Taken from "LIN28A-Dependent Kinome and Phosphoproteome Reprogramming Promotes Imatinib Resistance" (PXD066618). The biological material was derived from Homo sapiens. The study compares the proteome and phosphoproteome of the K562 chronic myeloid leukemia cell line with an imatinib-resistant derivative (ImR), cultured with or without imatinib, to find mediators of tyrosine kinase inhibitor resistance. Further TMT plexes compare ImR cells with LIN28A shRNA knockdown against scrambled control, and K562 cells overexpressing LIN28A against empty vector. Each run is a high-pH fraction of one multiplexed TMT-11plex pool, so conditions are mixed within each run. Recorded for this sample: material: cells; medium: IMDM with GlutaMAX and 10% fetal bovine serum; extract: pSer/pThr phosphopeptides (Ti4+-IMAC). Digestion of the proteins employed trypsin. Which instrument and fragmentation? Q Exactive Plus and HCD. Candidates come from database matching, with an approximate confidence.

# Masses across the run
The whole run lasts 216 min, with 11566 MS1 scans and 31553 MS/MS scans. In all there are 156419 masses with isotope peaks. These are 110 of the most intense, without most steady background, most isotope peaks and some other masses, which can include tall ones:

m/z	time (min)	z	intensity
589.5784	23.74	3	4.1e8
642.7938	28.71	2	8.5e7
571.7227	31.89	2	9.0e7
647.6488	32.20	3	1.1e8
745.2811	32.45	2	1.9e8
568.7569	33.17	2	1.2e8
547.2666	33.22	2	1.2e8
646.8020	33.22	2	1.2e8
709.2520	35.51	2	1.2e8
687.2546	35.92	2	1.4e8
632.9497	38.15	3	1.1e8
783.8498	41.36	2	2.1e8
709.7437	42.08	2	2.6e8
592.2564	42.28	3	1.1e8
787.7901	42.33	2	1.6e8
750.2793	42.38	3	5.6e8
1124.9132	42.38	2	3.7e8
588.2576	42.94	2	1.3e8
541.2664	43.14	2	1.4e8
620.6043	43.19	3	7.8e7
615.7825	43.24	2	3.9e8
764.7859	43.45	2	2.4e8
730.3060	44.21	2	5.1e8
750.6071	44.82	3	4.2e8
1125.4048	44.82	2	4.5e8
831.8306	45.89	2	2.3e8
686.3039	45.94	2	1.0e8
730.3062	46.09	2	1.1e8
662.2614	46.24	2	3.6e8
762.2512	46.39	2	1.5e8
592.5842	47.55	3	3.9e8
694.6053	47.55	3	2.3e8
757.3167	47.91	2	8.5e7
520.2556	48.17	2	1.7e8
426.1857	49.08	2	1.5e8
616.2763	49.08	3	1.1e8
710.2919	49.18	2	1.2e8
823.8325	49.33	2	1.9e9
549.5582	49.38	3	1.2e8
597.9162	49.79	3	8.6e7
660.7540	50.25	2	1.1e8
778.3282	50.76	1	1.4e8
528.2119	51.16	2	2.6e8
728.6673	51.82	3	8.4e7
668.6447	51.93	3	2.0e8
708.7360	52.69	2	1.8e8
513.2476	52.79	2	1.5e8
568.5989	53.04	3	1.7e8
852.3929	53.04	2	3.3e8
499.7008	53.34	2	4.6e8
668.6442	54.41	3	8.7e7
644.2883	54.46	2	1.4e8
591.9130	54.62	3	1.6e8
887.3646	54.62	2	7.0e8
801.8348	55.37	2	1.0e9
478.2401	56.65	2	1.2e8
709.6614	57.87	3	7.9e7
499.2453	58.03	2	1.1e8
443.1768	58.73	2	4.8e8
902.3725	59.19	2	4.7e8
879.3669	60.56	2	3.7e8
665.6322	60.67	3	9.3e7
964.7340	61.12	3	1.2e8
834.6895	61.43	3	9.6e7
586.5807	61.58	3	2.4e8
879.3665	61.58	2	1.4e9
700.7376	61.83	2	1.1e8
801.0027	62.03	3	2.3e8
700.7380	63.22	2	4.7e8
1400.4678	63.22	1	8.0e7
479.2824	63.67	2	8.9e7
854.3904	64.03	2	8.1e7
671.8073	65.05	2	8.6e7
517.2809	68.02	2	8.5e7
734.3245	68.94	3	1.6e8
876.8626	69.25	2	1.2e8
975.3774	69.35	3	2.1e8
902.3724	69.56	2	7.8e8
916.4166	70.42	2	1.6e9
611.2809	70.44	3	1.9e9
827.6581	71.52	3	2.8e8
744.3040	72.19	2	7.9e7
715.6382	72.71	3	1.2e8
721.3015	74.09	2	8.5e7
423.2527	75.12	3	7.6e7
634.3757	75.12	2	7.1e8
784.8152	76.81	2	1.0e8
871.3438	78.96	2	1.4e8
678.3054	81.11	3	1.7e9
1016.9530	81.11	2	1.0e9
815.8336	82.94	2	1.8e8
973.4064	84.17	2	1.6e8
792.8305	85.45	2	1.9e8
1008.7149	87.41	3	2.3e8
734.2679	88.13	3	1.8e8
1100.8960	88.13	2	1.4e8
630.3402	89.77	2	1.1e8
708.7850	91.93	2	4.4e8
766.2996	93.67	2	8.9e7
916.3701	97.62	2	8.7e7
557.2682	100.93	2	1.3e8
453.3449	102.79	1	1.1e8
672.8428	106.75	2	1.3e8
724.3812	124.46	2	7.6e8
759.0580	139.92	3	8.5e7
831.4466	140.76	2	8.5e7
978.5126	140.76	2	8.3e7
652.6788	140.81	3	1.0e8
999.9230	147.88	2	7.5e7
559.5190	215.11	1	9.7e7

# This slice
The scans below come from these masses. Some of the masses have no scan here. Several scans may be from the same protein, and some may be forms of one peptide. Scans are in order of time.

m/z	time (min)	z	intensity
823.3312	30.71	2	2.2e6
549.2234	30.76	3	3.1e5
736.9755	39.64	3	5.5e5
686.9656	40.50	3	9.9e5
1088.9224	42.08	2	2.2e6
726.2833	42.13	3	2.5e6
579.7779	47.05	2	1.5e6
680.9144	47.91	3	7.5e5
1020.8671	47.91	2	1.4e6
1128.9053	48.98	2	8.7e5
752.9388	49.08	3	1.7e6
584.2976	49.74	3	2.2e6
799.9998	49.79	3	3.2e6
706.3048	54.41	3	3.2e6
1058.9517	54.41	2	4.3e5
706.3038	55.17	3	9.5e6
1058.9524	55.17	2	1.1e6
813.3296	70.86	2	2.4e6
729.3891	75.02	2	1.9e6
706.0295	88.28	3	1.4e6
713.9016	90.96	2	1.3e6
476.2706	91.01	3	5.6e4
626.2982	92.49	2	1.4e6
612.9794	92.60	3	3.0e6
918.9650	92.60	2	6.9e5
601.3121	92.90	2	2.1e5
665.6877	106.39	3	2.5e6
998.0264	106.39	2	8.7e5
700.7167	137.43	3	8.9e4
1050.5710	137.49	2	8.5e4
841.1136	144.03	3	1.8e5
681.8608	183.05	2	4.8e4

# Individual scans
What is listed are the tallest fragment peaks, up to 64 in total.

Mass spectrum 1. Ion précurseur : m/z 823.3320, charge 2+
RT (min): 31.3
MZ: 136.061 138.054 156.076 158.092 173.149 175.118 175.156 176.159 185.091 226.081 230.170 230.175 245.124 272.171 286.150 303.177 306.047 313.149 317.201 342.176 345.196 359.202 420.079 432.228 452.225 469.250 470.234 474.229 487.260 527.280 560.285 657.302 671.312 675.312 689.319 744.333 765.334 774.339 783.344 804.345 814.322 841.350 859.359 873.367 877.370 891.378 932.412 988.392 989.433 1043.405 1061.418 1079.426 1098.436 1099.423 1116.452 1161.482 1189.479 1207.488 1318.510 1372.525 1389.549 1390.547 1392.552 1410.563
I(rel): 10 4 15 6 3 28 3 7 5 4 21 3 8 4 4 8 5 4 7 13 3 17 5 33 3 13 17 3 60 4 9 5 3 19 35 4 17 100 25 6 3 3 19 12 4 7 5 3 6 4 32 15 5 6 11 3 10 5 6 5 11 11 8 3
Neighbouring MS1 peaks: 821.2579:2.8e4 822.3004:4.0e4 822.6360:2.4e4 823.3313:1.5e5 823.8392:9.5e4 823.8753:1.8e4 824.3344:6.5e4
Peptide matches:
- [TMT6plex]-SDQDS[Phospho]DSDQPSR (99%)
Interpreted peaks: 158.092 -> y1-NH3, 175.118 -> y1, 185.091 -> PS internal, 230.170 -> cleaved tag, 245.124 -> y2-NH3, 313.149 -> QPS internal, 317.201 -> b1, 342.176 -> y3-NH3, 359.202 -> y3, 432.228 -> b2, 469.250 -> y4-H2O, 470.234 -> y4-NH3, 487.260 -> y4, 560.285 -> b3, 657.302 -> b4-H2O, 671.312 -> y6-H2O, 675.312 -> b4, 689.319 -> y6, 744.333 -> b5-H3PO4, 774.339 -> precursor-H3PO4(2+), 804.345 -> y7, 814.322 -> precursor-H2O(2+), 859.359 -> b6-H3PO4, 873.367 -> y8-H3PO4, 988.392 -> y9-H3PO4, 1061.418 -> b8-H3PO4, 1116.452 -> y10-H3PO4, 1189.479 -> b9-H3PO4

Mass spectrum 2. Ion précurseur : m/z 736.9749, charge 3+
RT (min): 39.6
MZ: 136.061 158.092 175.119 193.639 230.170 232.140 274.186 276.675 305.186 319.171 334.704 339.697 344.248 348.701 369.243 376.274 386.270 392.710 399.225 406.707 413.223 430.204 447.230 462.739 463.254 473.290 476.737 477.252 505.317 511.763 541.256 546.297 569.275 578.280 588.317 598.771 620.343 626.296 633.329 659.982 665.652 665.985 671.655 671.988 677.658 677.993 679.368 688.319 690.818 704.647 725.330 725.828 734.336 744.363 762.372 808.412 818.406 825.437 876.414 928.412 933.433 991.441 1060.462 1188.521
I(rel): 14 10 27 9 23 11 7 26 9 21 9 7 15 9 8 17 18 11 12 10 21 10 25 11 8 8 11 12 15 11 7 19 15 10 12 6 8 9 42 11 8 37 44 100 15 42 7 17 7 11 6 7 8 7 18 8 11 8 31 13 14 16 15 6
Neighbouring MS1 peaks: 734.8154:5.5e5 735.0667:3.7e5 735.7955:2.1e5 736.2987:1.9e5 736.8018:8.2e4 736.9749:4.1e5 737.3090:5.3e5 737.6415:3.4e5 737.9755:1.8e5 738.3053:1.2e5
Peptide matches:
- [TMT6plex]-RPS[Phospho]GSEQS[Phospho]DNESVQSGR (98%)
Interpreted peaks: 158.092 -> y1-NH3, 175.119 -> y1, 193.639 -> b1(2+), 230.170 -> cleaved tag, 232.140 -> y2, 276.675 -> b3-H3PO4(2+), 305.186 -> b4-H3PO4(2+), 319.171 -> y3, 348.701 -> b5-H3PO4(2+), 386.270 -> b1, 413.223 -> b6-H3PO4(2+), 430.204 -> y4-NH3, 447.230 -> y4, 477.252 -> b7-H3PO4(2+), 546.297 -> y5, 633.329 -> y6, 744.363 -> y7-H2O, 762.372 -> y7, 825.437 -> b6-H3PO4, 876.414 -> y8, 991.441 -> y9, 1060.462 -> y10-H3PO4, 1188.521 -> y11-H3PO4

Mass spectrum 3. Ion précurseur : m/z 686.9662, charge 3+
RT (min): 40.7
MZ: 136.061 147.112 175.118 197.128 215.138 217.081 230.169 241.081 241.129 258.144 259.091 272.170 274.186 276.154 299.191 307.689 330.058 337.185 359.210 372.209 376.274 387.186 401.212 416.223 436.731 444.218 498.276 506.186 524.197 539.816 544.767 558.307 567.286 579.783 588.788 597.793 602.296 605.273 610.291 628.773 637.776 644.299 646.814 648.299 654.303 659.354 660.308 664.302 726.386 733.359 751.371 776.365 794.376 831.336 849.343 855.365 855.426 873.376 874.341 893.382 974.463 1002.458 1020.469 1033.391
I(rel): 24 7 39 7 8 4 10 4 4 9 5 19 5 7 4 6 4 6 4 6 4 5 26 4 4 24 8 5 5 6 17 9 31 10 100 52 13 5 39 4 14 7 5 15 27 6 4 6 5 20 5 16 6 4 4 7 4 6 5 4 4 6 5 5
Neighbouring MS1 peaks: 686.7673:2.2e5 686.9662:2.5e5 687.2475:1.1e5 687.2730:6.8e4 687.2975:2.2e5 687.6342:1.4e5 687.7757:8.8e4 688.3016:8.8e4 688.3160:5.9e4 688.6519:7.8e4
Peptide matches:
- [TMT6plex]-ENESS[Phospho]DSEEEVSRPR (55%)
- [TMT6plex]-ENES[Phospho]SDSEEEVSRPR (40%)
The doubt is over which residue is modified.
Interpreted peaks, assuming the first: 175.118 -> y1, 230.169 -> cleaved tag, 272.170 -> y2, 307.689 -> y5(2+), 359.210 -> b1, 372.209 -> y6(2+), 436.731 -> y7(2+), 498.276 -> y4-NH3, 544.767 -> y9(2+), 602.296 -> b3, 654.303 -> precursor-H3PO4(3+), 726.386 -> y6-NH3, 855.426 -> y7-NH3, 873.376 -> b6-H3PO4

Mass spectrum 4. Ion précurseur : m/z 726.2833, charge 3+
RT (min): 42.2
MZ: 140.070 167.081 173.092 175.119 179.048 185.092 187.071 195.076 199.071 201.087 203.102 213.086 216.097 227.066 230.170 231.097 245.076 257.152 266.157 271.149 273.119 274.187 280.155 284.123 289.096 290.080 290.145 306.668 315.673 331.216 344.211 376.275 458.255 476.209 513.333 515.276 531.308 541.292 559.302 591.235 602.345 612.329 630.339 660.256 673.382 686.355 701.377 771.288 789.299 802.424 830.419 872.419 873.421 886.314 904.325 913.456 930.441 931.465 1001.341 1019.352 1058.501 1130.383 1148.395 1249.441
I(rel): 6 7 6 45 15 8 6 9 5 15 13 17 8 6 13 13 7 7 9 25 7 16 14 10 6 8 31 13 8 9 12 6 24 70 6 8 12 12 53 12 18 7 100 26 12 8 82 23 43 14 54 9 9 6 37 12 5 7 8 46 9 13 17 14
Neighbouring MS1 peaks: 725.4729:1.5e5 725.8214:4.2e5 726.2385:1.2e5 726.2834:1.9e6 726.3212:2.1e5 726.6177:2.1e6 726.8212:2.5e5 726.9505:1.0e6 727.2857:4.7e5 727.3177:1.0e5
Peptide matches:
- [TMT6plex]-NNTAAETEDDES[Phospho]DGEDR (99%)
Interpreted peaks: 173.092 -> TA internal, 175.119 -> y1, 187.071 -> GE internal, 201.087 -> AE internal, 203.102 -> ET-CO internal, 213.086 -> ET-H2O internal, 216.097 -> NT internal, 227.066 -> ED-H2O internal, 230.170 -> cleaved tag, 231.097 -> ET internal, 245.076 -> ED internal, 273.119 -> y2-NH3, 290.145 -> y2, 344.211 -> b1, 458.255 -> b2, 476.209 -> y4, 531.308 -> a3, 541.292 -> b3-H2O, 559.302 -> b3, 591.235 -> y5, 602.345 -> a4, 612.329 -> b4-H2O, 630.339 -> b4, 660.256 -> y6-H3PO4, 673.382 -> a5, 701.377 -> b5, 789.299 -> y7-H3PO4, 802.424 -> a6, 830.419 -> b6, 904.325 -> y8-H3PO4, 913.456 -> b7-H2O, 931.465 -> b7, 1019.352 -> y9-H3PO4, 1148.395 -> y10-H3PO4, 1249.441 -> y11-H3PO4

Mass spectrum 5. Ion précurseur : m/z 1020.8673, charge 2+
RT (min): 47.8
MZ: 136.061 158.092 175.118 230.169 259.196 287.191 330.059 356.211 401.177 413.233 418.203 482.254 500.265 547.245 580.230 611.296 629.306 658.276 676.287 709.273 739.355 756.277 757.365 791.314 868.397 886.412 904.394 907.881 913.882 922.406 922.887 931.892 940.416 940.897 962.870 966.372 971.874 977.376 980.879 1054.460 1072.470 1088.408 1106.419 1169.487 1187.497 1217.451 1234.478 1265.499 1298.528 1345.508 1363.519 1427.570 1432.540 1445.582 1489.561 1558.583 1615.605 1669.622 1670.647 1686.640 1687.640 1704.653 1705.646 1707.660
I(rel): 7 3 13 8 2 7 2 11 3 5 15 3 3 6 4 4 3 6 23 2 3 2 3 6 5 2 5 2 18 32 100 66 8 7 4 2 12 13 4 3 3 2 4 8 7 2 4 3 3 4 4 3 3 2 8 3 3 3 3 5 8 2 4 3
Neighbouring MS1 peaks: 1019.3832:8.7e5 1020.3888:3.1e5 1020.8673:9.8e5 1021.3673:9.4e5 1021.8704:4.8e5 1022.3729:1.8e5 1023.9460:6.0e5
Peptide matches:
- [TMT6plex]-GS[Phospho]GS[Phospho]EQEGEDEEGGER (99%)
Interpreted peaks: 158.092 -> y1-NH3, 175.118 -> y1, 230.169 -> cleaved tag, 259.196 -> a1, 287.191 -> b1, 356.211 -> b2-H3PO4, 401.177 -> y4-NH3, 413.233 -> b3-H3PO4, 418.203 -> y4, 547.245 -> y5, 580.230 -> b4-H3PO4, 658.276 -> y6-H2O, 676.287 -> y6, 709.273 -> b5-H3PO4, 791.314 -> y7, 966.372 -> b7-H3PO4, 971.874 -> precursor-H3PO4(2+), 977.376 -> y9, 1088.408 -> y10-H2O, 1106.419 -> y10, 1217.451 -> y11-NH3, 1234.478 -> y11, 1345.508 -> y12-H2O, 1363.519 -> y12, 1432.540 -> y13-H3PO4, 1489.561 -> y14-H3PO4

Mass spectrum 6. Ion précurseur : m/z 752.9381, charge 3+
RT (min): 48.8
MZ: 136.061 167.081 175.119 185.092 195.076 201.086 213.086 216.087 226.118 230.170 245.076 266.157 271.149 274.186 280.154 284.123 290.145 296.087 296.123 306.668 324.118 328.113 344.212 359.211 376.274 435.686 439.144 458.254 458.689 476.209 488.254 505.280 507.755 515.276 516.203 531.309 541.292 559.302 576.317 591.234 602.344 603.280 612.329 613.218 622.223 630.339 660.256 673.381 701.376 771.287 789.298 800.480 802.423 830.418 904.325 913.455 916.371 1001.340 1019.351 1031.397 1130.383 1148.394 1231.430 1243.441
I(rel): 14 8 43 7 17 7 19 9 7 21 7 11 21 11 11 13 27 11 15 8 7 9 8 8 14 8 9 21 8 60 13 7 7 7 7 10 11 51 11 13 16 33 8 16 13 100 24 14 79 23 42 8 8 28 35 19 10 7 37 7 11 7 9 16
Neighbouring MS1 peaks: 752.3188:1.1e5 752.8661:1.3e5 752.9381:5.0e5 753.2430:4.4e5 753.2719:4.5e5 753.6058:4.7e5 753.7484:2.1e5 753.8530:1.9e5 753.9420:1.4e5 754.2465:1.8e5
Relative to scan 4, this peptide measures about 79.96 Da heavier. The peaks in common include scan 4's b3, b4, b5, b6, y1, y2, y4 and y5.
Peptide matches:
- [TMT6plex]-NNTAAET[Phospho]EDDES[Phospho]DGEDR (99%)
Interpreted peaks: 175.119 -> y1, 201.086 -> AE internal, 230.170 -> cleaved tag, 245.076 -> ED internal, 290.145 -> y2, 296.123 -> y5(2+), 344.212 -> b1, 458.254 -> b2, 476.209 -> y4, 531.309 -> a3, 541.292 -> b3-H2O, 559.302 -> b3, 591.234 -> y5, 602.344 -> a4, 612.329 -> b4-H2O, 630.339 -> b4, 660.256 -> y6-H3PO4, 673.381 -> a5, 701.376 -> b5, 789.298 -> y7-H3PO4, 802.423 -> a6, 830.418 -> b6, 904.325 -> y8-H3PO4, 913.455 -> b7-H3PO4, 1019.351 -> y9-H3PO4, 1148.394 -> y10-H3PO4

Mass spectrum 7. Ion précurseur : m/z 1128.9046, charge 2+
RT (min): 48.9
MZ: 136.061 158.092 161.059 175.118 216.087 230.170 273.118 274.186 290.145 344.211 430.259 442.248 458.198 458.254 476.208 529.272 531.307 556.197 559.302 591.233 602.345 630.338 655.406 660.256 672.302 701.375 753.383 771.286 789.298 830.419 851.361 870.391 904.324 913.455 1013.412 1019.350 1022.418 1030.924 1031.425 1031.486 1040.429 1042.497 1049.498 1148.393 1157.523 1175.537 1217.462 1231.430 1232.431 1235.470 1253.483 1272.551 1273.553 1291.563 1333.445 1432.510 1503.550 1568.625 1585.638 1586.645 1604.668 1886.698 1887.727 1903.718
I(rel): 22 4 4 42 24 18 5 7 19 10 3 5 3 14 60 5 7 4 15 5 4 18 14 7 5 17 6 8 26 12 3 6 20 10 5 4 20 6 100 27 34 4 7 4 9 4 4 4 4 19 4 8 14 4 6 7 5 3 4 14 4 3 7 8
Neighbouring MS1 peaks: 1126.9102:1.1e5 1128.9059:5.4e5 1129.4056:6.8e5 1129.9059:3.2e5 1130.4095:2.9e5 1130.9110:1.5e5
Same neutral mass as scan 6, in a different charge state and at about the same time. The peaks in common include scan 6's b3, b4, b5, b6, y1, y2, y4 and y5.
Peptide matches:
- [TMT6plex]-NNTAAET[Phospho]EDDES[Phospho]DGEDR (99%)
Interpreted peaks: 158.092 -> y1-NH3, 175.118 -> y1, 230.170 -> cleaved tag, 273.118 -> y2-NH3, 290.145 -> y2, 344.211 -> b1, 430.259 -> a2, 458.198 -> y4-H2O, 458.254 -> b2, 476.208 -> y4, 531.307 -> a3, 559.302 -> b3, 591.233 -> y5, 602.345 -> a4, 630.338 -> b4, 660.256 -> y6-H3PO4, 701.375 -> b5, 789.298 -> y7-H3PO4, 830.419 -> b6, 904.324 -> y8-H3PO4, 913.455 -> b7-H3PO4, 1019.350 -> y9-H3PO4, 1042.497 -> b8-H3PO4, 1148.393 -> y10-H3PO4, 1157.523 -> b9-H3PO4, 1272.551 -> b10-H3PO4

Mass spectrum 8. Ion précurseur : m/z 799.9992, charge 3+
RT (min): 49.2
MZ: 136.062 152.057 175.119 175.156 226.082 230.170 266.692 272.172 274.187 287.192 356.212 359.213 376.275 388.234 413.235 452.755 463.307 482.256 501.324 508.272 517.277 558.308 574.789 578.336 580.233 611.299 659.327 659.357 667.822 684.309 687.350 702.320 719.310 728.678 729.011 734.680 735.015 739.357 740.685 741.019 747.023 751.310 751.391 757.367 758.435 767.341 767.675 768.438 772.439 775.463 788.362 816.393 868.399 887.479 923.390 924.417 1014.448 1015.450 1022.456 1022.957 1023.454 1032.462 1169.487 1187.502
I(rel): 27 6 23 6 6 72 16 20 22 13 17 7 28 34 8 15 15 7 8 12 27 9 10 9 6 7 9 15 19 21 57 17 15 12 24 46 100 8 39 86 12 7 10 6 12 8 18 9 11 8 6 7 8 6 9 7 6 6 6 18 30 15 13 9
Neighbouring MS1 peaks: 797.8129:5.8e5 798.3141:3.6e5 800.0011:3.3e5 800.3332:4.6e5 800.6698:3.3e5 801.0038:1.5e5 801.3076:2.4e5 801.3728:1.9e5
Peptide matches:
- [TMT6plex]-GS[Phospho]GS[Phospho]EQEGEDEEGGERK[TMT6plex] (99%)
Interpreted peaks: 230.170 -> cleaved tag, 266.692 -> y2(2+), 287.192 -> b1, 356.212 -> b2-H3PO4, 376.275 -> y1, 388.234 -> y5(2+), 413.235 -> b3-H3PO4, 452.755 -> y6(2+), 508.272 -> y7-H2O(2+), 517.277 -> y7(2+), 574.789 -> y8(2+), 580.233 -> b4-H3PO4, 667.822 -> y10(2+), 758.435 -> y5-NH3, 767.341 -> precursor-H3PO4(3+), 767.675 -> precursor-H3PO4(3+) isotope, 775.463 -> y5, 887.479 -> y6-NH3

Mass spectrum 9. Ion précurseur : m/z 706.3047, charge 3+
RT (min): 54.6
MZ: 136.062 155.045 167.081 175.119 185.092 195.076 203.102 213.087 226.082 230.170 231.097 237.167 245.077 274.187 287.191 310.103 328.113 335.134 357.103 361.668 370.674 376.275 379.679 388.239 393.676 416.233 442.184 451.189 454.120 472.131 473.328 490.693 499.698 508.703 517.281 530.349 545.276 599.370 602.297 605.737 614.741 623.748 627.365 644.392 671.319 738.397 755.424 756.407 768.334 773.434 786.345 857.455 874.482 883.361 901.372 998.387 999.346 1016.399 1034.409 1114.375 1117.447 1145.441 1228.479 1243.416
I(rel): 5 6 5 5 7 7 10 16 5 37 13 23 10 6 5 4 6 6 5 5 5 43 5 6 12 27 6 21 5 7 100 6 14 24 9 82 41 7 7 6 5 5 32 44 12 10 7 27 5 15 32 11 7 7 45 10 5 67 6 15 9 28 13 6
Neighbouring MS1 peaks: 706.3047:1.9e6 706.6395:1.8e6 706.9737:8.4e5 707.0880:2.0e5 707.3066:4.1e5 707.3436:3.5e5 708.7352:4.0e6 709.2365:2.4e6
Peptide matches:
- [TMT6plex]-GEEGS[Phospho]DDDETENGPK[TMT6plex] (99%)
Interpreted peaks: 203.102 -> ET-CO internal, 213.087 -> ET-H2O internal, 230.170 -> cleaved tag, 231.097 -> ET internal, 237.167 -> y2(2+), 245.077 -> DE internal, 287.191 -> b1, 376.275 -> y1, 388.239 -> a2, 416.233 -> b2, 473.328 -> y2, 517.281 -> a3, 530.349 -> y3, 545.276 -> b3, 602.297 -> b4, 627.365 -> y4-NH3, 644.392 -> y4, 671.319 -> b5-H3PO4, 755.424 -> y5-H2O, 756.407 -> y5-NH3, 773.434 -> y5, 786.345 -> b6-H3PO4, 857.455 -> y6-NH3, 874.482 -> y6, 901.372 -> b7-H3PO4, 999.346 -> b7, 1016.399 -> b8-H3PO4, 1114.375 -> b8, 1145.441 -> b9-H3PO4, 1243.416 -> b9

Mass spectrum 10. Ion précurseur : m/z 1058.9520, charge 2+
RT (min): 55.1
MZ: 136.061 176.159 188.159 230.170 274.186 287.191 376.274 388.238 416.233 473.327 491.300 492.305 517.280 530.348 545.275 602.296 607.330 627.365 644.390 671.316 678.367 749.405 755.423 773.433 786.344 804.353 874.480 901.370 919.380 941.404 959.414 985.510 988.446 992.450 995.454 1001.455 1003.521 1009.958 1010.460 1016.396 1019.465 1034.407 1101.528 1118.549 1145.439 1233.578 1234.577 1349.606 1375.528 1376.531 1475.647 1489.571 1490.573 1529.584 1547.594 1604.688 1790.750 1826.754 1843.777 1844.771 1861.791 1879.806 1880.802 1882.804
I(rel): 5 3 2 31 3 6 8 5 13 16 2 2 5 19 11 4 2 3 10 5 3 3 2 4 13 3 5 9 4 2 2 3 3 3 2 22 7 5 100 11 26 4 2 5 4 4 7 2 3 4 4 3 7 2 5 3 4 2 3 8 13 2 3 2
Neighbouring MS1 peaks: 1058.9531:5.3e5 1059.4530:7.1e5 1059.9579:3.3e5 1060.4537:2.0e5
The same neutral mass as scan 9, at another charge. The peaks in common include scan 9's b3, b4, y1, y2, y3, y4, y5 and y6.
Peptide matches:
- [TMT6plex]-GEEGS[Phospho]DDDETENGPK[TMT6plex] (99%)
Interpreted peaks: 230.170 -> cleaved tag, 287.191 -> b1, 376.274 -> y1, 388.238 -> a2, 416.233 -> b2, 473.327 -> y2, 517.280 -> a3, 530.348 -> y3, 545.275 -> b3, 602.296 -> b4, 627.365 -> y4-NH3, 644.390 -> y4, 671.316 -> b5-H3PO4, 755.423 -> y5-H2O, 773.433 -> y5, 786.344 -> b6-H3PO4, 874.480 -> y6, 901.370 -> b7-H3PO4, 985.510 -> y7-H2O, 1003.521 -> y7, 1009.958 -> precursor-H3PO4(2+), 1016.396 -> b8-H3PO4, 1101.528 -> y8-NH3, 1118.549 -> y8, 1145.439 -> b9-H3PO4, 1233.578 -> y9, 1375.528 -> b11-H3PO4, 1376.531 -> b11-H3PO4 isotope, 1489.571 -> b12-H3PO4

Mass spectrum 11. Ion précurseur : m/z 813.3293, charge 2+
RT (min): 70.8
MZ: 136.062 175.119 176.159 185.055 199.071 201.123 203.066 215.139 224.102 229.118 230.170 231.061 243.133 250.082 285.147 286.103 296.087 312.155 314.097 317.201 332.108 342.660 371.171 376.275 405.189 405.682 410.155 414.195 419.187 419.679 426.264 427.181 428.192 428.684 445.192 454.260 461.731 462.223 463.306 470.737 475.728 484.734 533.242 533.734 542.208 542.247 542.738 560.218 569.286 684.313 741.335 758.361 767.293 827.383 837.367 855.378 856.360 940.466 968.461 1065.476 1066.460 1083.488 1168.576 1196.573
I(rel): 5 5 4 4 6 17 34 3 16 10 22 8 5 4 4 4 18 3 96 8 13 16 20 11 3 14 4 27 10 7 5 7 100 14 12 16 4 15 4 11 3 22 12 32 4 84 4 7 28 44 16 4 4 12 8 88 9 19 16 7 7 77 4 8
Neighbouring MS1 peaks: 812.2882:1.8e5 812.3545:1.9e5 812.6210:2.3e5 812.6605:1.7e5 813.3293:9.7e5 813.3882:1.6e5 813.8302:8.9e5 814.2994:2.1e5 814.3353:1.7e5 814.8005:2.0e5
Peptide matches:
- [TMT6plex]-SHDDGNIDLES[Phospho]D (99%)
Interpreted peaks: 201.123 -> ID-CO internal, 203.066 -> y2-H3PO4, 215.139 -> LE-CO internal, 229.118 -> ID internal, 230.170 -> cleaved tag, 231.061 -> DD internal, 243.133 -> LE internal, 317.201 -> b1, 332.108 -> y3-H3PO4, 419.187 -> b6-H2O(2+), 419.679 -> b6-NH3(2+), 426.264 -> a2, 428.192 -> b6(2+), 445.192 -> y4-H3PO4, 454.260 -> b2, 475.728 -> b7-H2O(2+), 484.734 -> b7(2+), 533.242 -> b8-H2O(2+), 533.734 -> b8-NH3(2+), 542.247 -> b8(2+), 560.218 -> y5-H3PO4, 569.286 -> b3, 684.313 -> b4, 741.335 -> b5, 827.383 -> a6, 837.367 -> b6-H2O, 855.378 -> b6, 940.466 -> a7, 968.461 -> b7, 1065.476 -> b8-H2O, 1066.460 -> b8-NH3, 1083.488 -> b8, 1168.576 -> a9, 1196.573 -> b9

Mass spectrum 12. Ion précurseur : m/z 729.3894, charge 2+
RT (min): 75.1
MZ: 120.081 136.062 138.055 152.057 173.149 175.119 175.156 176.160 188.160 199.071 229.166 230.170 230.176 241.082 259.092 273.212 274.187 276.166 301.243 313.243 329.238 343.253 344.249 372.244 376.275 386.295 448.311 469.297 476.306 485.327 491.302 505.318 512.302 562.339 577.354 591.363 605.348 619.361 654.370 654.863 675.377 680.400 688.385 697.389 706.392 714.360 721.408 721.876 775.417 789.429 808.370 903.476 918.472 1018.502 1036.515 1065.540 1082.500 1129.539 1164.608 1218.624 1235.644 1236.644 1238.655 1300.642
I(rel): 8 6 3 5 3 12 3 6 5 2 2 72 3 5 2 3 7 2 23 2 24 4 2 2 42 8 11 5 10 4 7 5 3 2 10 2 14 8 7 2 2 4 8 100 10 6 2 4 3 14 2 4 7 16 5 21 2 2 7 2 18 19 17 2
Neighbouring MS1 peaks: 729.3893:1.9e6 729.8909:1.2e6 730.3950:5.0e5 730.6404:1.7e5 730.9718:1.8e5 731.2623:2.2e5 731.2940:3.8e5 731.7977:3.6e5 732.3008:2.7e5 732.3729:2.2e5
Peptide matches:
- [TMT6plex]-VFEM[Oxidation]SQDK[TMT6plex] (99%)
Interpreted peaks: 120.081 -> imm. F, 230.170 -> cleaved tag, 301.243 -> a1, 329.238 -> b1, 376.275 -> y1, 448.311 -> a2, 476.306 -> b2, 491.302 -> y2, 577.354 -> a3, 605.348 -> b3, 619.361 -> y3, 688.385 -> y4-H2O, 697.389 -> precursor-CH4SO(2+), 706.392 -> y4, 775.417 -> b5-CH4SO, 789.429 -> y5-CH4SO, 903.476 -> b6-CH4SO, 918.472 -> y6-CH4SO, 1018.502 -> b7-CH4SO, 1065.540 -> y7-CH4SO, 1082.500 -> b7, 1129.539 -> y7

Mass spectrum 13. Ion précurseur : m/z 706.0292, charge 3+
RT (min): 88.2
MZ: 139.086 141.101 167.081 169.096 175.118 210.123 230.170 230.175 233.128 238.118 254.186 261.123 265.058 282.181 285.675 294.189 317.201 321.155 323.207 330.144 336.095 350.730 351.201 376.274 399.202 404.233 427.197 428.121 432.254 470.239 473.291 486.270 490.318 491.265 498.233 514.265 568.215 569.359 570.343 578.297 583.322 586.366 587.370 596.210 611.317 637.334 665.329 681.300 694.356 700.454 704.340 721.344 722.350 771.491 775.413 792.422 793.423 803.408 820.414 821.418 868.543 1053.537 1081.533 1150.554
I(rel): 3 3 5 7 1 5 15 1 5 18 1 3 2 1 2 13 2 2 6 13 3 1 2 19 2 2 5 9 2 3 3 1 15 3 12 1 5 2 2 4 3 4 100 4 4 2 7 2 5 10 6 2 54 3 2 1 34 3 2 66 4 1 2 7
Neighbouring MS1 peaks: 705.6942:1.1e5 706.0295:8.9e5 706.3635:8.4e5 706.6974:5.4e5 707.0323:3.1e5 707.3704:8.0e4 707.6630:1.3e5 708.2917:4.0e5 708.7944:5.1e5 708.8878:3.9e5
Peptide matches:
- [TMT6plex]-SSSSSGVPYS[Phospho]PAIPNK[TMT6plex] (99%)
Interpreted peaks: 141.101 -> PA-CO internal, 169.096 -> PA internal, 230.170 -> cleaved tag, 233.128 -> PY-CO internal, 261.123 -> PY internal, 265.058 -> S[Phospho]P internal, 282.181 -> PAI internal, 285.675 -> y3-NH3(2+), 294.189 -> y3(2+), 317.201 -> b1, 336.095 -> S[Phospho]PA internal, 350.730 -> y4(2+), 376.274 -> y1, 404.233 -> b2, 428.121 -> PYS[Phospho] internal, 473.291 -> y2-NH3, 490.318 -> y2, 491.265 -> b3, 569.359 -> y3-H2O, 570.343 -> y3-NH3, 578.297 -> b4, 587.370 -> y3, 596.210 -> PYS[Phospho]PA internal, 637.334 -> a5, 665.329 -> b5, 694.356 -> a6, 700.454 -> y4, 704.340 -> b6-H2O, 722.350 -> b6, 771.491 -> y5, 793.423 -> a7, 803.408 -> b7-H2O, 821.418 -> b7, 868.543 -> y6, 1053.537 -> a9, 1081.533 -> b9, 1150.554 -> b10-H3PO4

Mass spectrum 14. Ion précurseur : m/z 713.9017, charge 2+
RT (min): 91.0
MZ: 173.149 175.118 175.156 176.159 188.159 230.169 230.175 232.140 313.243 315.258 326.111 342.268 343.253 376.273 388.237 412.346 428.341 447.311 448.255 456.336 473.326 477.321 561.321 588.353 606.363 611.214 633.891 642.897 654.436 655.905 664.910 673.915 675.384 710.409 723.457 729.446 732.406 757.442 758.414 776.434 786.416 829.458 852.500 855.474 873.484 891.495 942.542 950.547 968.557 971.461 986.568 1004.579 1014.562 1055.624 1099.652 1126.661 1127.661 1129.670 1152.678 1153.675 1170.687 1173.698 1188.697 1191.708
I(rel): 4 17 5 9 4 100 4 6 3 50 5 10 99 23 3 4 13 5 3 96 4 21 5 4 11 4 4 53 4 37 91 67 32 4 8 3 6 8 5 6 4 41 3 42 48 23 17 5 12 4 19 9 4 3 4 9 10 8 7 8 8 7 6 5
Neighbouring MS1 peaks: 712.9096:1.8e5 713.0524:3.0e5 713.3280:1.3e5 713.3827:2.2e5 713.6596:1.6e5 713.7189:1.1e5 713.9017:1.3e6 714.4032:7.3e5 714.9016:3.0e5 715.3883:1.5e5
Peptide matches:
- [TMT6plex]-ILPTS[Phospho]ETK[TMT6plex] (99%)
Interpreted peaks: 230.169 -> cleaved tag, 315.258 -> a1, 343.253 -> b1, 376.273 -> y1, 428.341 -> a2, 456.336 -> b2, 477.321 -> y2, 588.353 -> y3-H2O, 606.363 -> y3, 654.436 -> b4, 664.910 -> precursor-H3PO4(2+), 675.384 -> y4-H3PO4, 723.457 -> b5-H3PO4, 776.434 -> y5-H3PO4, 852.500 -> b6-H3PO4, 873.484 -> y6-H3PO4, 971.461 -> y6, 986.568 -> y7-H3PO4

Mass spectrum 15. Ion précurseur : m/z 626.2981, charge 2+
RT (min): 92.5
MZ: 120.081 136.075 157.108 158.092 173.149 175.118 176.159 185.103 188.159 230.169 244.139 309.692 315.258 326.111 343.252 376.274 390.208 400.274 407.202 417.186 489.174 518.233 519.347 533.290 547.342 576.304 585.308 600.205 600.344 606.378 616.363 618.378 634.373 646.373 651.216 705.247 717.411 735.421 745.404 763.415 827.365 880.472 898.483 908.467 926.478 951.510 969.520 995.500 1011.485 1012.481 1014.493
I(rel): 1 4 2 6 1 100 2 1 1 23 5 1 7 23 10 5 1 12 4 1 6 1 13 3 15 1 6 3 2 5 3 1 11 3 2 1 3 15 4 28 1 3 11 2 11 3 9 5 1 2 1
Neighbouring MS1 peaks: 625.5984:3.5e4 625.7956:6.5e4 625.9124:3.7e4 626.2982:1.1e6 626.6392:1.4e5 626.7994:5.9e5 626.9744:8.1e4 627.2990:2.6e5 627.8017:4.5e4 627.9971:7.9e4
Peptide matches:
- [TMT6plex]-LGFSEYC[Trioxidation]R (90%)
Interpreted peaks: 120.081 -> imm. F, 136.075 -> imm. Y, 157.108 -> y1-H2O, 158.092 -> y1-NH3, 175.118 -> y1, 230.169 -> cleaved tag, 315.258 -> a1, 326.111 -> y2, 343.252 -> b1, 400.274 -> b2, 489.174 -> y3, 519.347 -> a3, 547.342 -> b3, 600.205 -> y4-H2O, 606.378 -> a4, 616.363 -> b4-H2O, 634.373 -> b4, 705.247 -> y5, 735.421 -> a5, 745.404 -> b5-H2O, 763.415 -> b5, 898.483 -> a6, 908.467 -> b6-H2O, 926.478 -> b6

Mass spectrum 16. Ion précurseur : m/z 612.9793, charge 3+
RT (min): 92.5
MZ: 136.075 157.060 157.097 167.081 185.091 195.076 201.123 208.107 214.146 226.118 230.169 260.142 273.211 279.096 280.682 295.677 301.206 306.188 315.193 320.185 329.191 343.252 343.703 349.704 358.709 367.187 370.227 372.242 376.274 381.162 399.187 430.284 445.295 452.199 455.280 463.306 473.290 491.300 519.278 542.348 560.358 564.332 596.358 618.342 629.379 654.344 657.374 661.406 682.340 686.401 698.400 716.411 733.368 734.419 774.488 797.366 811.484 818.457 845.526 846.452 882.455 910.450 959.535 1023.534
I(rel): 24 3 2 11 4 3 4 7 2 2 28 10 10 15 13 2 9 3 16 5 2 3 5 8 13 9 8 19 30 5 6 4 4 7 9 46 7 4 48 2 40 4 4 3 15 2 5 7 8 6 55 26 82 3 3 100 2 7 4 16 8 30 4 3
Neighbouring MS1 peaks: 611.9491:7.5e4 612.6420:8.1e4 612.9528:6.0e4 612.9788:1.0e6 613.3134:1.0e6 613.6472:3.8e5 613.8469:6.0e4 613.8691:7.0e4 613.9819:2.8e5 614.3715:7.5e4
Peptide matches:
- [TMT6plex]-AAM[Oxidation]YDIISS[Phospho]PSK[TMT6plex] (98%)
Interpreted peaks: 136.075 -> imm. Y, 157.097 -> PS-CO internal, 167.081 -> PS-H2O internal, 185.091 -> PS internal, 201.123 -> IS internal, 230.169 -> cleaved tag, 273.211 -> a1, 279.096 -> YD internal, 280.682 -> y3(2+), 301.206 -> b1, 315.193 -> y4-H3PO4(2+), 358.709 -> y5-H3PO4(2+), 372.242 -> b2, 376.274 -> y1, 399.187 -> y5-NH3(2+), 445.295 -> y2-H2O, 455.280 -> b3-CH4SO, 463.306 -> y2, 519.278 -> b3, 542.348 -> y3-H2O, 560.358 -> y3, 618.342 -> b4-CH4SO, 629.379 -> y4-H3PO4, 654.344 -> a4, 682.340 -> b4, 716.411 -> y5-H3PO4, 733.368 -> b5-CH4SO, 797.366 -> b5, 846.452 -> b6-CH4SO, 882.455 -> a6, 910.450 -> b6, 959.535 -> b7-CH4SO, 1023.534 -> b7

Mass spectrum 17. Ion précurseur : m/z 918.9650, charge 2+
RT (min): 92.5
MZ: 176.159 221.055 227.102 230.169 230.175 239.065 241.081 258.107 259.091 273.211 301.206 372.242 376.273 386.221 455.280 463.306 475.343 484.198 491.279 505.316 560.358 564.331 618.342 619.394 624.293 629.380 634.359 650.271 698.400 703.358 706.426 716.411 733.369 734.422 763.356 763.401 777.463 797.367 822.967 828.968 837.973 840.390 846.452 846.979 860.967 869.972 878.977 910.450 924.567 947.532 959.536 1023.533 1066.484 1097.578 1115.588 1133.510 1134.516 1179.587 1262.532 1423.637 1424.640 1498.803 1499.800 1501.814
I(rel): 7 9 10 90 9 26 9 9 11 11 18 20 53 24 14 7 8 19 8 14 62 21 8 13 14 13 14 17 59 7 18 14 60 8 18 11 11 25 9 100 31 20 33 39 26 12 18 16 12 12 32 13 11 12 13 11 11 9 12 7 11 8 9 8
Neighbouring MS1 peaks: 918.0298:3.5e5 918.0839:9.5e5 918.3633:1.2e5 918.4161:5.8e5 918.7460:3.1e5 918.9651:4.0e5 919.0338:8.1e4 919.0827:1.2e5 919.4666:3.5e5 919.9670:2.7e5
Same neutral mass as scan 16, in a different charge state and at about the same time. Shared peaks include that scan's b1, b2, b5, b6, b7, y1, y2 and y3.
Peptide matches:
- [TMT6plex]-AAM[Oxidation]YDIISS[Phospho]PSK[TMT6plex] (95%)
Interpreted peaks: 230.169 -> cleaved tag, 273.211 -> a1, 301.206 -> b1, 372.242 -> b2, 376.273 -> y1, 455.280 -> b3-CH4SO, 463.306 -> y2, 491.279 -> a3, 560.358 -> y3, 618.342 -> b4-CH4SO, 629.380 -> y4-H3PO4, 716.411 -> y5-H3PO4, 733.369 -> b5-CH4SO, 797.367 -> b5, 846.452 -> b6-CH4SO, 869.972 -> precursor-H3PO4(2+), 910.450 -> b6, 959.536 -> b7-CH4SO, 1023.533 -> b7, 1179.587 -> b9-H3PO4

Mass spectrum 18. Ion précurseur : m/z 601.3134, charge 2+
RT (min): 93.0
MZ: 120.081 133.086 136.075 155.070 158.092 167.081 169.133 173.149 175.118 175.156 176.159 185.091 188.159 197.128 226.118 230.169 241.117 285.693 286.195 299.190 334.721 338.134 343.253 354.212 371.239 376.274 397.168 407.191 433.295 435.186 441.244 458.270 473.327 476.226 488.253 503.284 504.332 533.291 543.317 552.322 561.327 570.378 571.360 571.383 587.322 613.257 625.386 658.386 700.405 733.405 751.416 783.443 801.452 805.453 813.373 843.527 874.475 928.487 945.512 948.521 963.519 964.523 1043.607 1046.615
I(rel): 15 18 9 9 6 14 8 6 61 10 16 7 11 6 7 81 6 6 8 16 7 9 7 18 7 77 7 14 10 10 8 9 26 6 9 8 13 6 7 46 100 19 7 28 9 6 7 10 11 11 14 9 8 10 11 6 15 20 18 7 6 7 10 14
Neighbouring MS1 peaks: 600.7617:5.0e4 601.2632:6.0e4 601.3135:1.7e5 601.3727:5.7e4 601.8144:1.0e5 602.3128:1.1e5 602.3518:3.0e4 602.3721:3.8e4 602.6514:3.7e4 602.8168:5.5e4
Peptide matches:
- [TMT6plex]-S[Phospho]FSISPVR (99%)
Interpreted peaks: 120.081 -> imm. F, 158.092 -> y1-NH3, 175.118 -> y1, 230.169 -> cleaved tag, 354.212 -> y3-NH3, 371.239 -> y3, 397.168 -> b1, 441.244 -> y4-NH3, 458.270 -> y4, 533.291 -> b3-H3PO4, 552.322 -> precursor-H3PO4(2+), 571.360 -> y5, 613.257 -> b3-H2O, 658.386 -> y6, 733.405 -> b5-H3PO4, 805.453 -> y7, 813.373 -> b5-H2O

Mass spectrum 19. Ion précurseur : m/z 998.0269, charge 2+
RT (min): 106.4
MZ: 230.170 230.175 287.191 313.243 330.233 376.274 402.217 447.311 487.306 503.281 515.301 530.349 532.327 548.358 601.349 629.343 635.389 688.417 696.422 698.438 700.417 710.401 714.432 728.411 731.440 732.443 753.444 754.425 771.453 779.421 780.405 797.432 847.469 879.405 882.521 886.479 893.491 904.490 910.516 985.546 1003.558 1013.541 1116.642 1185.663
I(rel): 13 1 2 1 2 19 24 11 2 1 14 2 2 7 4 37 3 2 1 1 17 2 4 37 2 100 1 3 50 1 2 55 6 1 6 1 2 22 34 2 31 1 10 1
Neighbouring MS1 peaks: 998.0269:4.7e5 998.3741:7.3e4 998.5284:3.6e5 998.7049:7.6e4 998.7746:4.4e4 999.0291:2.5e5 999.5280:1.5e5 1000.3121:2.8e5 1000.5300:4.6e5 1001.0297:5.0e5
Peptide matches:
- [TMT6plex]-GDINVC[Trioxidation]IVGDPSTAK[TMT6plex] (90%)
Interpreted peaks: 230.170 -> cleaved tag, 287.191 -> b1, 376.274 -> y1, 402.217 -> b2, 447.311 -> y2, 487.306 -> a3, 515.301 -> b3, 530.349 -> y3-H2O, 548.358 -> y3, 601.349 -> a4, 629.343 -> b4, 635.389 -> y4, 700.417 -> a5, 710.401 -> b5-H2O, 714.432 -> y5-H2O, 728.411 -> b5, 732.443 -> y5, 847.469 -> y6, 879.405 -> b6, 886.479 -> y7-H2O, 904.490 -> y7, 985.546 -> y8-H2O, 1003.558 -> y8, 1116.642 -> y9

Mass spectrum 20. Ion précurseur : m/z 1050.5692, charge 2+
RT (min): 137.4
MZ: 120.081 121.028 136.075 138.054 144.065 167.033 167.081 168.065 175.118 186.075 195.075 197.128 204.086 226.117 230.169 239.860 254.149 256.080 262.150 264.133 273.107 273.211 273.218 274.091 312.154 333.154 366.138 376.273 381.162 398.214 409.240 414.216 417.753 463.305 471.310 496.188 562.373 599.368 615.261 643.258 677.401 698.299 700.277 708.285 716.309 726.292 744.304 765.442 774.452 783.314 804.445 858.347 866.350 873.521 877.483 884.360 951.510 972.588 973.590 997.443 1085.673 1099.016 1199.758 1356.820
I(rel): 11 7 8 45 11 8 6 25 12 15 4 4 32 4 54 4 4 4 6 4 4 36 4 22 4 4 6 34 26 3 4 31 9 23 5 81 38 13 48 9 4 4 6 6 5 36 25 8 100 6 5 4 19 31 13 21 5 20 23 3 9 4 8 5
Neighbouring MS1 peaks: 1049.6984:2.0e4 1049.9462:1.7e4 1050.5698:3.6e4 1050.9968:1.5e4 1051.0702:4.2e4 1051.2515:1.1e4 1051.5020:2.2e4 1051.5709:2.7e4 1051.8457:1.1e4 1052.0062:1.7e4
Peptide matches:
- [TMT6plex]-C[Trioxidation]DFTGTLIVVPDVSK[TMT6plex] (90%)
Interpreted peaks: 120.081 -> imm. F, 197.128 -> VP internal, 230.169 -> cleaved tag, 312.154 -> VPD internal, 376.273 -> y1, 381.162 -> b1, 463.305 -> y2, 496.188 -> b2, 562.373 -> y3, 615.261 -> a3, 643.258 -> b3, 677.401 -> y4, 716.309 -> a4, 726.292 -> b4-H2O, 744.304 -> b4, 774.452 -> y5, 783.314 -> b5-H2O, 873.521 -> y6, 884.360 -> b6-H2O, 972.588 -> y7, 973.590 -> y7 isotope, 997.443 -> b7-H2O, 1085.673 -> y8, 1356.820 -> y11

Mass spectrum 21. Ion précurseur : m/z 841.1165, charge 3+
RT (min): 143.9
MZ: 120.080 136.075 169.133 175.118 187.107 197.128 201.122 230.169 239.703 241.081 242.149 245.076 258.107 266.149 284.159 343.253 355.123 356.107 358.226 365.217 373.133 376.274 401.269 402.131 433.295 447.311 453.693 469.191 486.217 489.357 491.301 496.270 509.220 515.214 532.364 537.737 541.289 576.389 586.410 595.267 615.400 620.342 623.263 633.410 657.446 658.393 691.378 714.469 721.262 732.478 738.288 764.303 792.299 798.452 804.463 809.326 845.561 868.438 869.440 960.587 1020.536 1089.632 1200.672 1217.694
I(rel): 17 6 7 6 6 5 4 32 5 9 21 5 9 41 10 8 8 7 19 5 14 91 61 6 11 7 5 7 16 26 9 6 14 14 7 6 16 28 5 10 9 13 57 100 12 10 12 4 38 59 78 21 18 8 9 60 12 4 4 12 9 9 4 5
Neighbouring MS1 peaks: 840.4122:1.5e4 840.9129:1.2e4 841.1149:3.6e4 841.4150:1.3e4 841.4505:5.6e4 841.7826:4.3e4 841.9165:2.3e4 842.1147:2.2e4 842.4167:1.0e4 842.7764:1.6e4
Peptide matches:
- [TMT6plex]-QC[Trioxidation]NDAPVSVLQEDIVGSLK[TMT6plex] (90%)
Interpreted peaks: 169.133 -> PV-CO internal, 187.107 -> VS internal, 197.128 -> PV internal, 201.122 -> SL internal, 230.169 -> cleaved tag, 242.149 -> LQ internal, 245.076 -> ED internal, 258.107 -> QE internal, 266.149 -> PVS-H2O internal, 284.159 -> PVS internal, 355.123 -> QED-H2O internal, 358.226 -> b1, 373.133 -> QED internal, 376.274 -> y1, 486.217 -> LQED internal, 489.357 -> y2, 509.220 -> b2, 576.389 -> y3, 595.267 -> a3, 615.400 -> y4-H2O, 623.263 -> b3, 633.410 -> y4, 714.469 -> y5-H2O, 721.262 -> b4-NH3, 732.478 -> y5, 738.288 -> b4, 792.299 -> b5-NH3, 809.326 -> b5, 845.561 -> y6, 960.587 -> y7, 1089.632 -> y8, 1217.694 -> y9

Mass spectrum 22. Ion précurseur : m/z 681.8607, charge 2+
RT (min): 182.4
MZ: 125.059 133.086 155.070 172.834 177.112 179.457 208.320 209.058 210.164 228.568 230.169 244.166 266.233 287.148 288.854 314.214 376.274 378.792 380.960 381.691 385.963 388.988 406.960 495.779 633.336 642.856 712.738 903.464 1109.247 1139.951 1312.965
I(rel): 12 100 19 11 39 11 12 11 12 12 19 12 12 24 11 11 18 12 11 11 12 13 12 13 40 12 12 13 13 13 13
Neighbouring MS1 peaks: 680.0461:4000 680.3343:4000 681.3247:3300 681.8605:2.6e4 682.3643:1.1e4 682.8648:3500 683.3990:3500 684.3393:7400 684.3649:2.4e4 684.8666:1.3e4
Peptide matches: not identified

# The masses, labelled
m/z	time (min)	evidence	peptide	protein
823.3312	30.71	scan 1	[TMT6plex]-SDQDS[Phospho]DSDQPSR	CTR9
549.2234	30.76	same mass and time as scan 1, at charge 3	[TMT6plex]-SDQDS[Phospho]DSDQPSR	CTR9
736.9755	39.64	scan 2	[TMT6plex]-RPS[Phospho]GSEQS[Phospho]DNESVQSGR	CTR9
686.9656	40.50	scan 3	[TMT6plex]-ENESS[Phospho]DSEEEVSRPR (site uncertain)	NIPBL
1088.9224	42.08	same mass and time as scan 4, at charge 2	[TMT6plex]-NNTAAETEDDES[Phospho]DGEDR	NIPBL
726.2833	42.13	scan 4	[TMT6plex]-NNTAAETEDDES[Phospho]DGEDR	NIPBL
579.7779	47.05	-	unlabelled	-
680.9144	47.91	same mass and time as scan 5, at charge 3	[TMT6plex]-GS[Phospho]GS[Phospho]EQEGEDEEGGER	CTR9
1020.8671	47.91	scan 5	[TMT6plex]-GS[Phospho]GS[Phospho]EQEGEDEEGGER	CTR9
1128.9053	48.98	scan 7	[TMT6plex]-NNTAAET[Phospho]EDDES[Phospho]DGEDR	NIPBL
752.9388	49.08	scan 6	[TMT6plex]-NNTAAET[Phospho]EDDES[Phospho]DGEDR	NIPBL
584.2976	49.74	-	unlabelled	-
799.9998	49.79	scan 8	[TMT6plex]-GS[Phospho]GS[Phospho]EQEGEDEEGGERK[TMT6plex]	CTR9
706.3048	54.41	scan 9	[TMT6plex]-GEEGS[Phospho]DDDETENGPK[TMT6plex]	CTR9
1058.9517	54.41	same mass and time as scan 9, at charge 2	[TMT6plex]-GEEGS[Phospho]DDDETENGPK[TMT6plex]	CTR9
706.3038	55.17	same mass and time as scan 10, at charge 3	[TMT6plex]-GEEGS[Phospho]DDDETENGPK[TMT6plex]	CTR9
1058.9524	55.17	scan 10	[TMT6plex]-GEEGS[Phospho]DDDETENGPK[TMT6plex]	CTR9
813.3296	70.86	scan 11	[TMT6plex]-SHDDGNIDLES[Phospho]D	SON
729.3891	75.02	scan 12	[TMT6plex]-VFEM[Oxidation]SQDK[TMT6plex]	MCM6
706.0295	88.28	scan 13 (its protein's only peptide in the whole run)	[TMT6plex]-SSSSSGVPYS[Phospho]PAIPNK[TMT6plex]	EXOC7 (rests on one peptide)
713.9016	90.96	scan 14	[TMT6plex]-ILPTS[Phospho]ETK[TMT6plex]	SON
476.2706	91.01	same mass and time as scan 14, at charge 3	[TMT6plex]-ILPTS[Phospho]ETK[TMT6plex]	SON
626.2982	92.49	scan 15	[TMT6plex]-LGFSEYC[Trioxidation]R	MCM6
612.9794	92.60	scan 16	[TMT6plex]-AAM[Oxidation]YDIISS[Phospho]PSK[TMT6plex]	NIPBL
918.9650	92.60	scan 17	[TMT6plex]-AAM[Oxidation]YDIISS[Phospho]PSK[TMT6plex]	NIPBL
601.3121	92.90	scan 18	[TMT6plex]-S[Phospho]FSISPVR	SON
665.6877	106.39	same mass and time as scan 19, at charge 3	[TMT6plex]-GDINVC[Trioxidation]IVGDPSTAK[TMT6plex]	MCM6
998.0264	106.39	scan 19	[TMT6plex]-GDINVC[Trioxidation]IVGDPSTAK[TMT6plex]	MCM6
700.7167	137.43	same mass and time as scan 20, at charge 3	[TMT6plex]-C[Trioxidation]DFTGTLIVVPDVSK[TMT6plex]	MCM6
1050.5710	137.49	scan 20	[TMT6plex]-C[Trioxidation]DFTGTLIVVPDVSK[TMT6plex]	MCM6
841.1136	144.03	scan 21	[TMT6plex]-QC[Trioxidation]NDAPVSVLQEDIVGSLK[TMT6plex]	NIPBL
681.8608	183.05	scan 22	unlabelled	-

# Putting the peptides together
- Scans 1, 2, 5, 8, 9 and 10: 5 peptides of RNA polymerase-associated protein CTR9 homolog (CTR9, Q6PD62). These scans cover residues 940-956, 966-980, 1081-1092 and 1095-1111 of its 1173 residues.
- Scans 3, 4, 6, 7, 16, 17 and 21: 4 peptides of Nipped-B-like protein (NIPBL, Q6KC79). These scans cover residues 342-353, 572-590, 2487-2501 and 2661-2677 of its 2804 residues.
- Scans 11, 14 and 18: 3 peptides of Protein SON (SON, P18583). These scans cover residues 142-153, 1566-1573 and 2009-2016 of its 2426 residues.
- Scans 12, 15, 19 and 20: 4 peptides of DNA replication licensing factor MCM6 (MCM6, Q14566). These scans cover residues 242-256, 337-344, 388-402 and 715-722 of its 821 residues.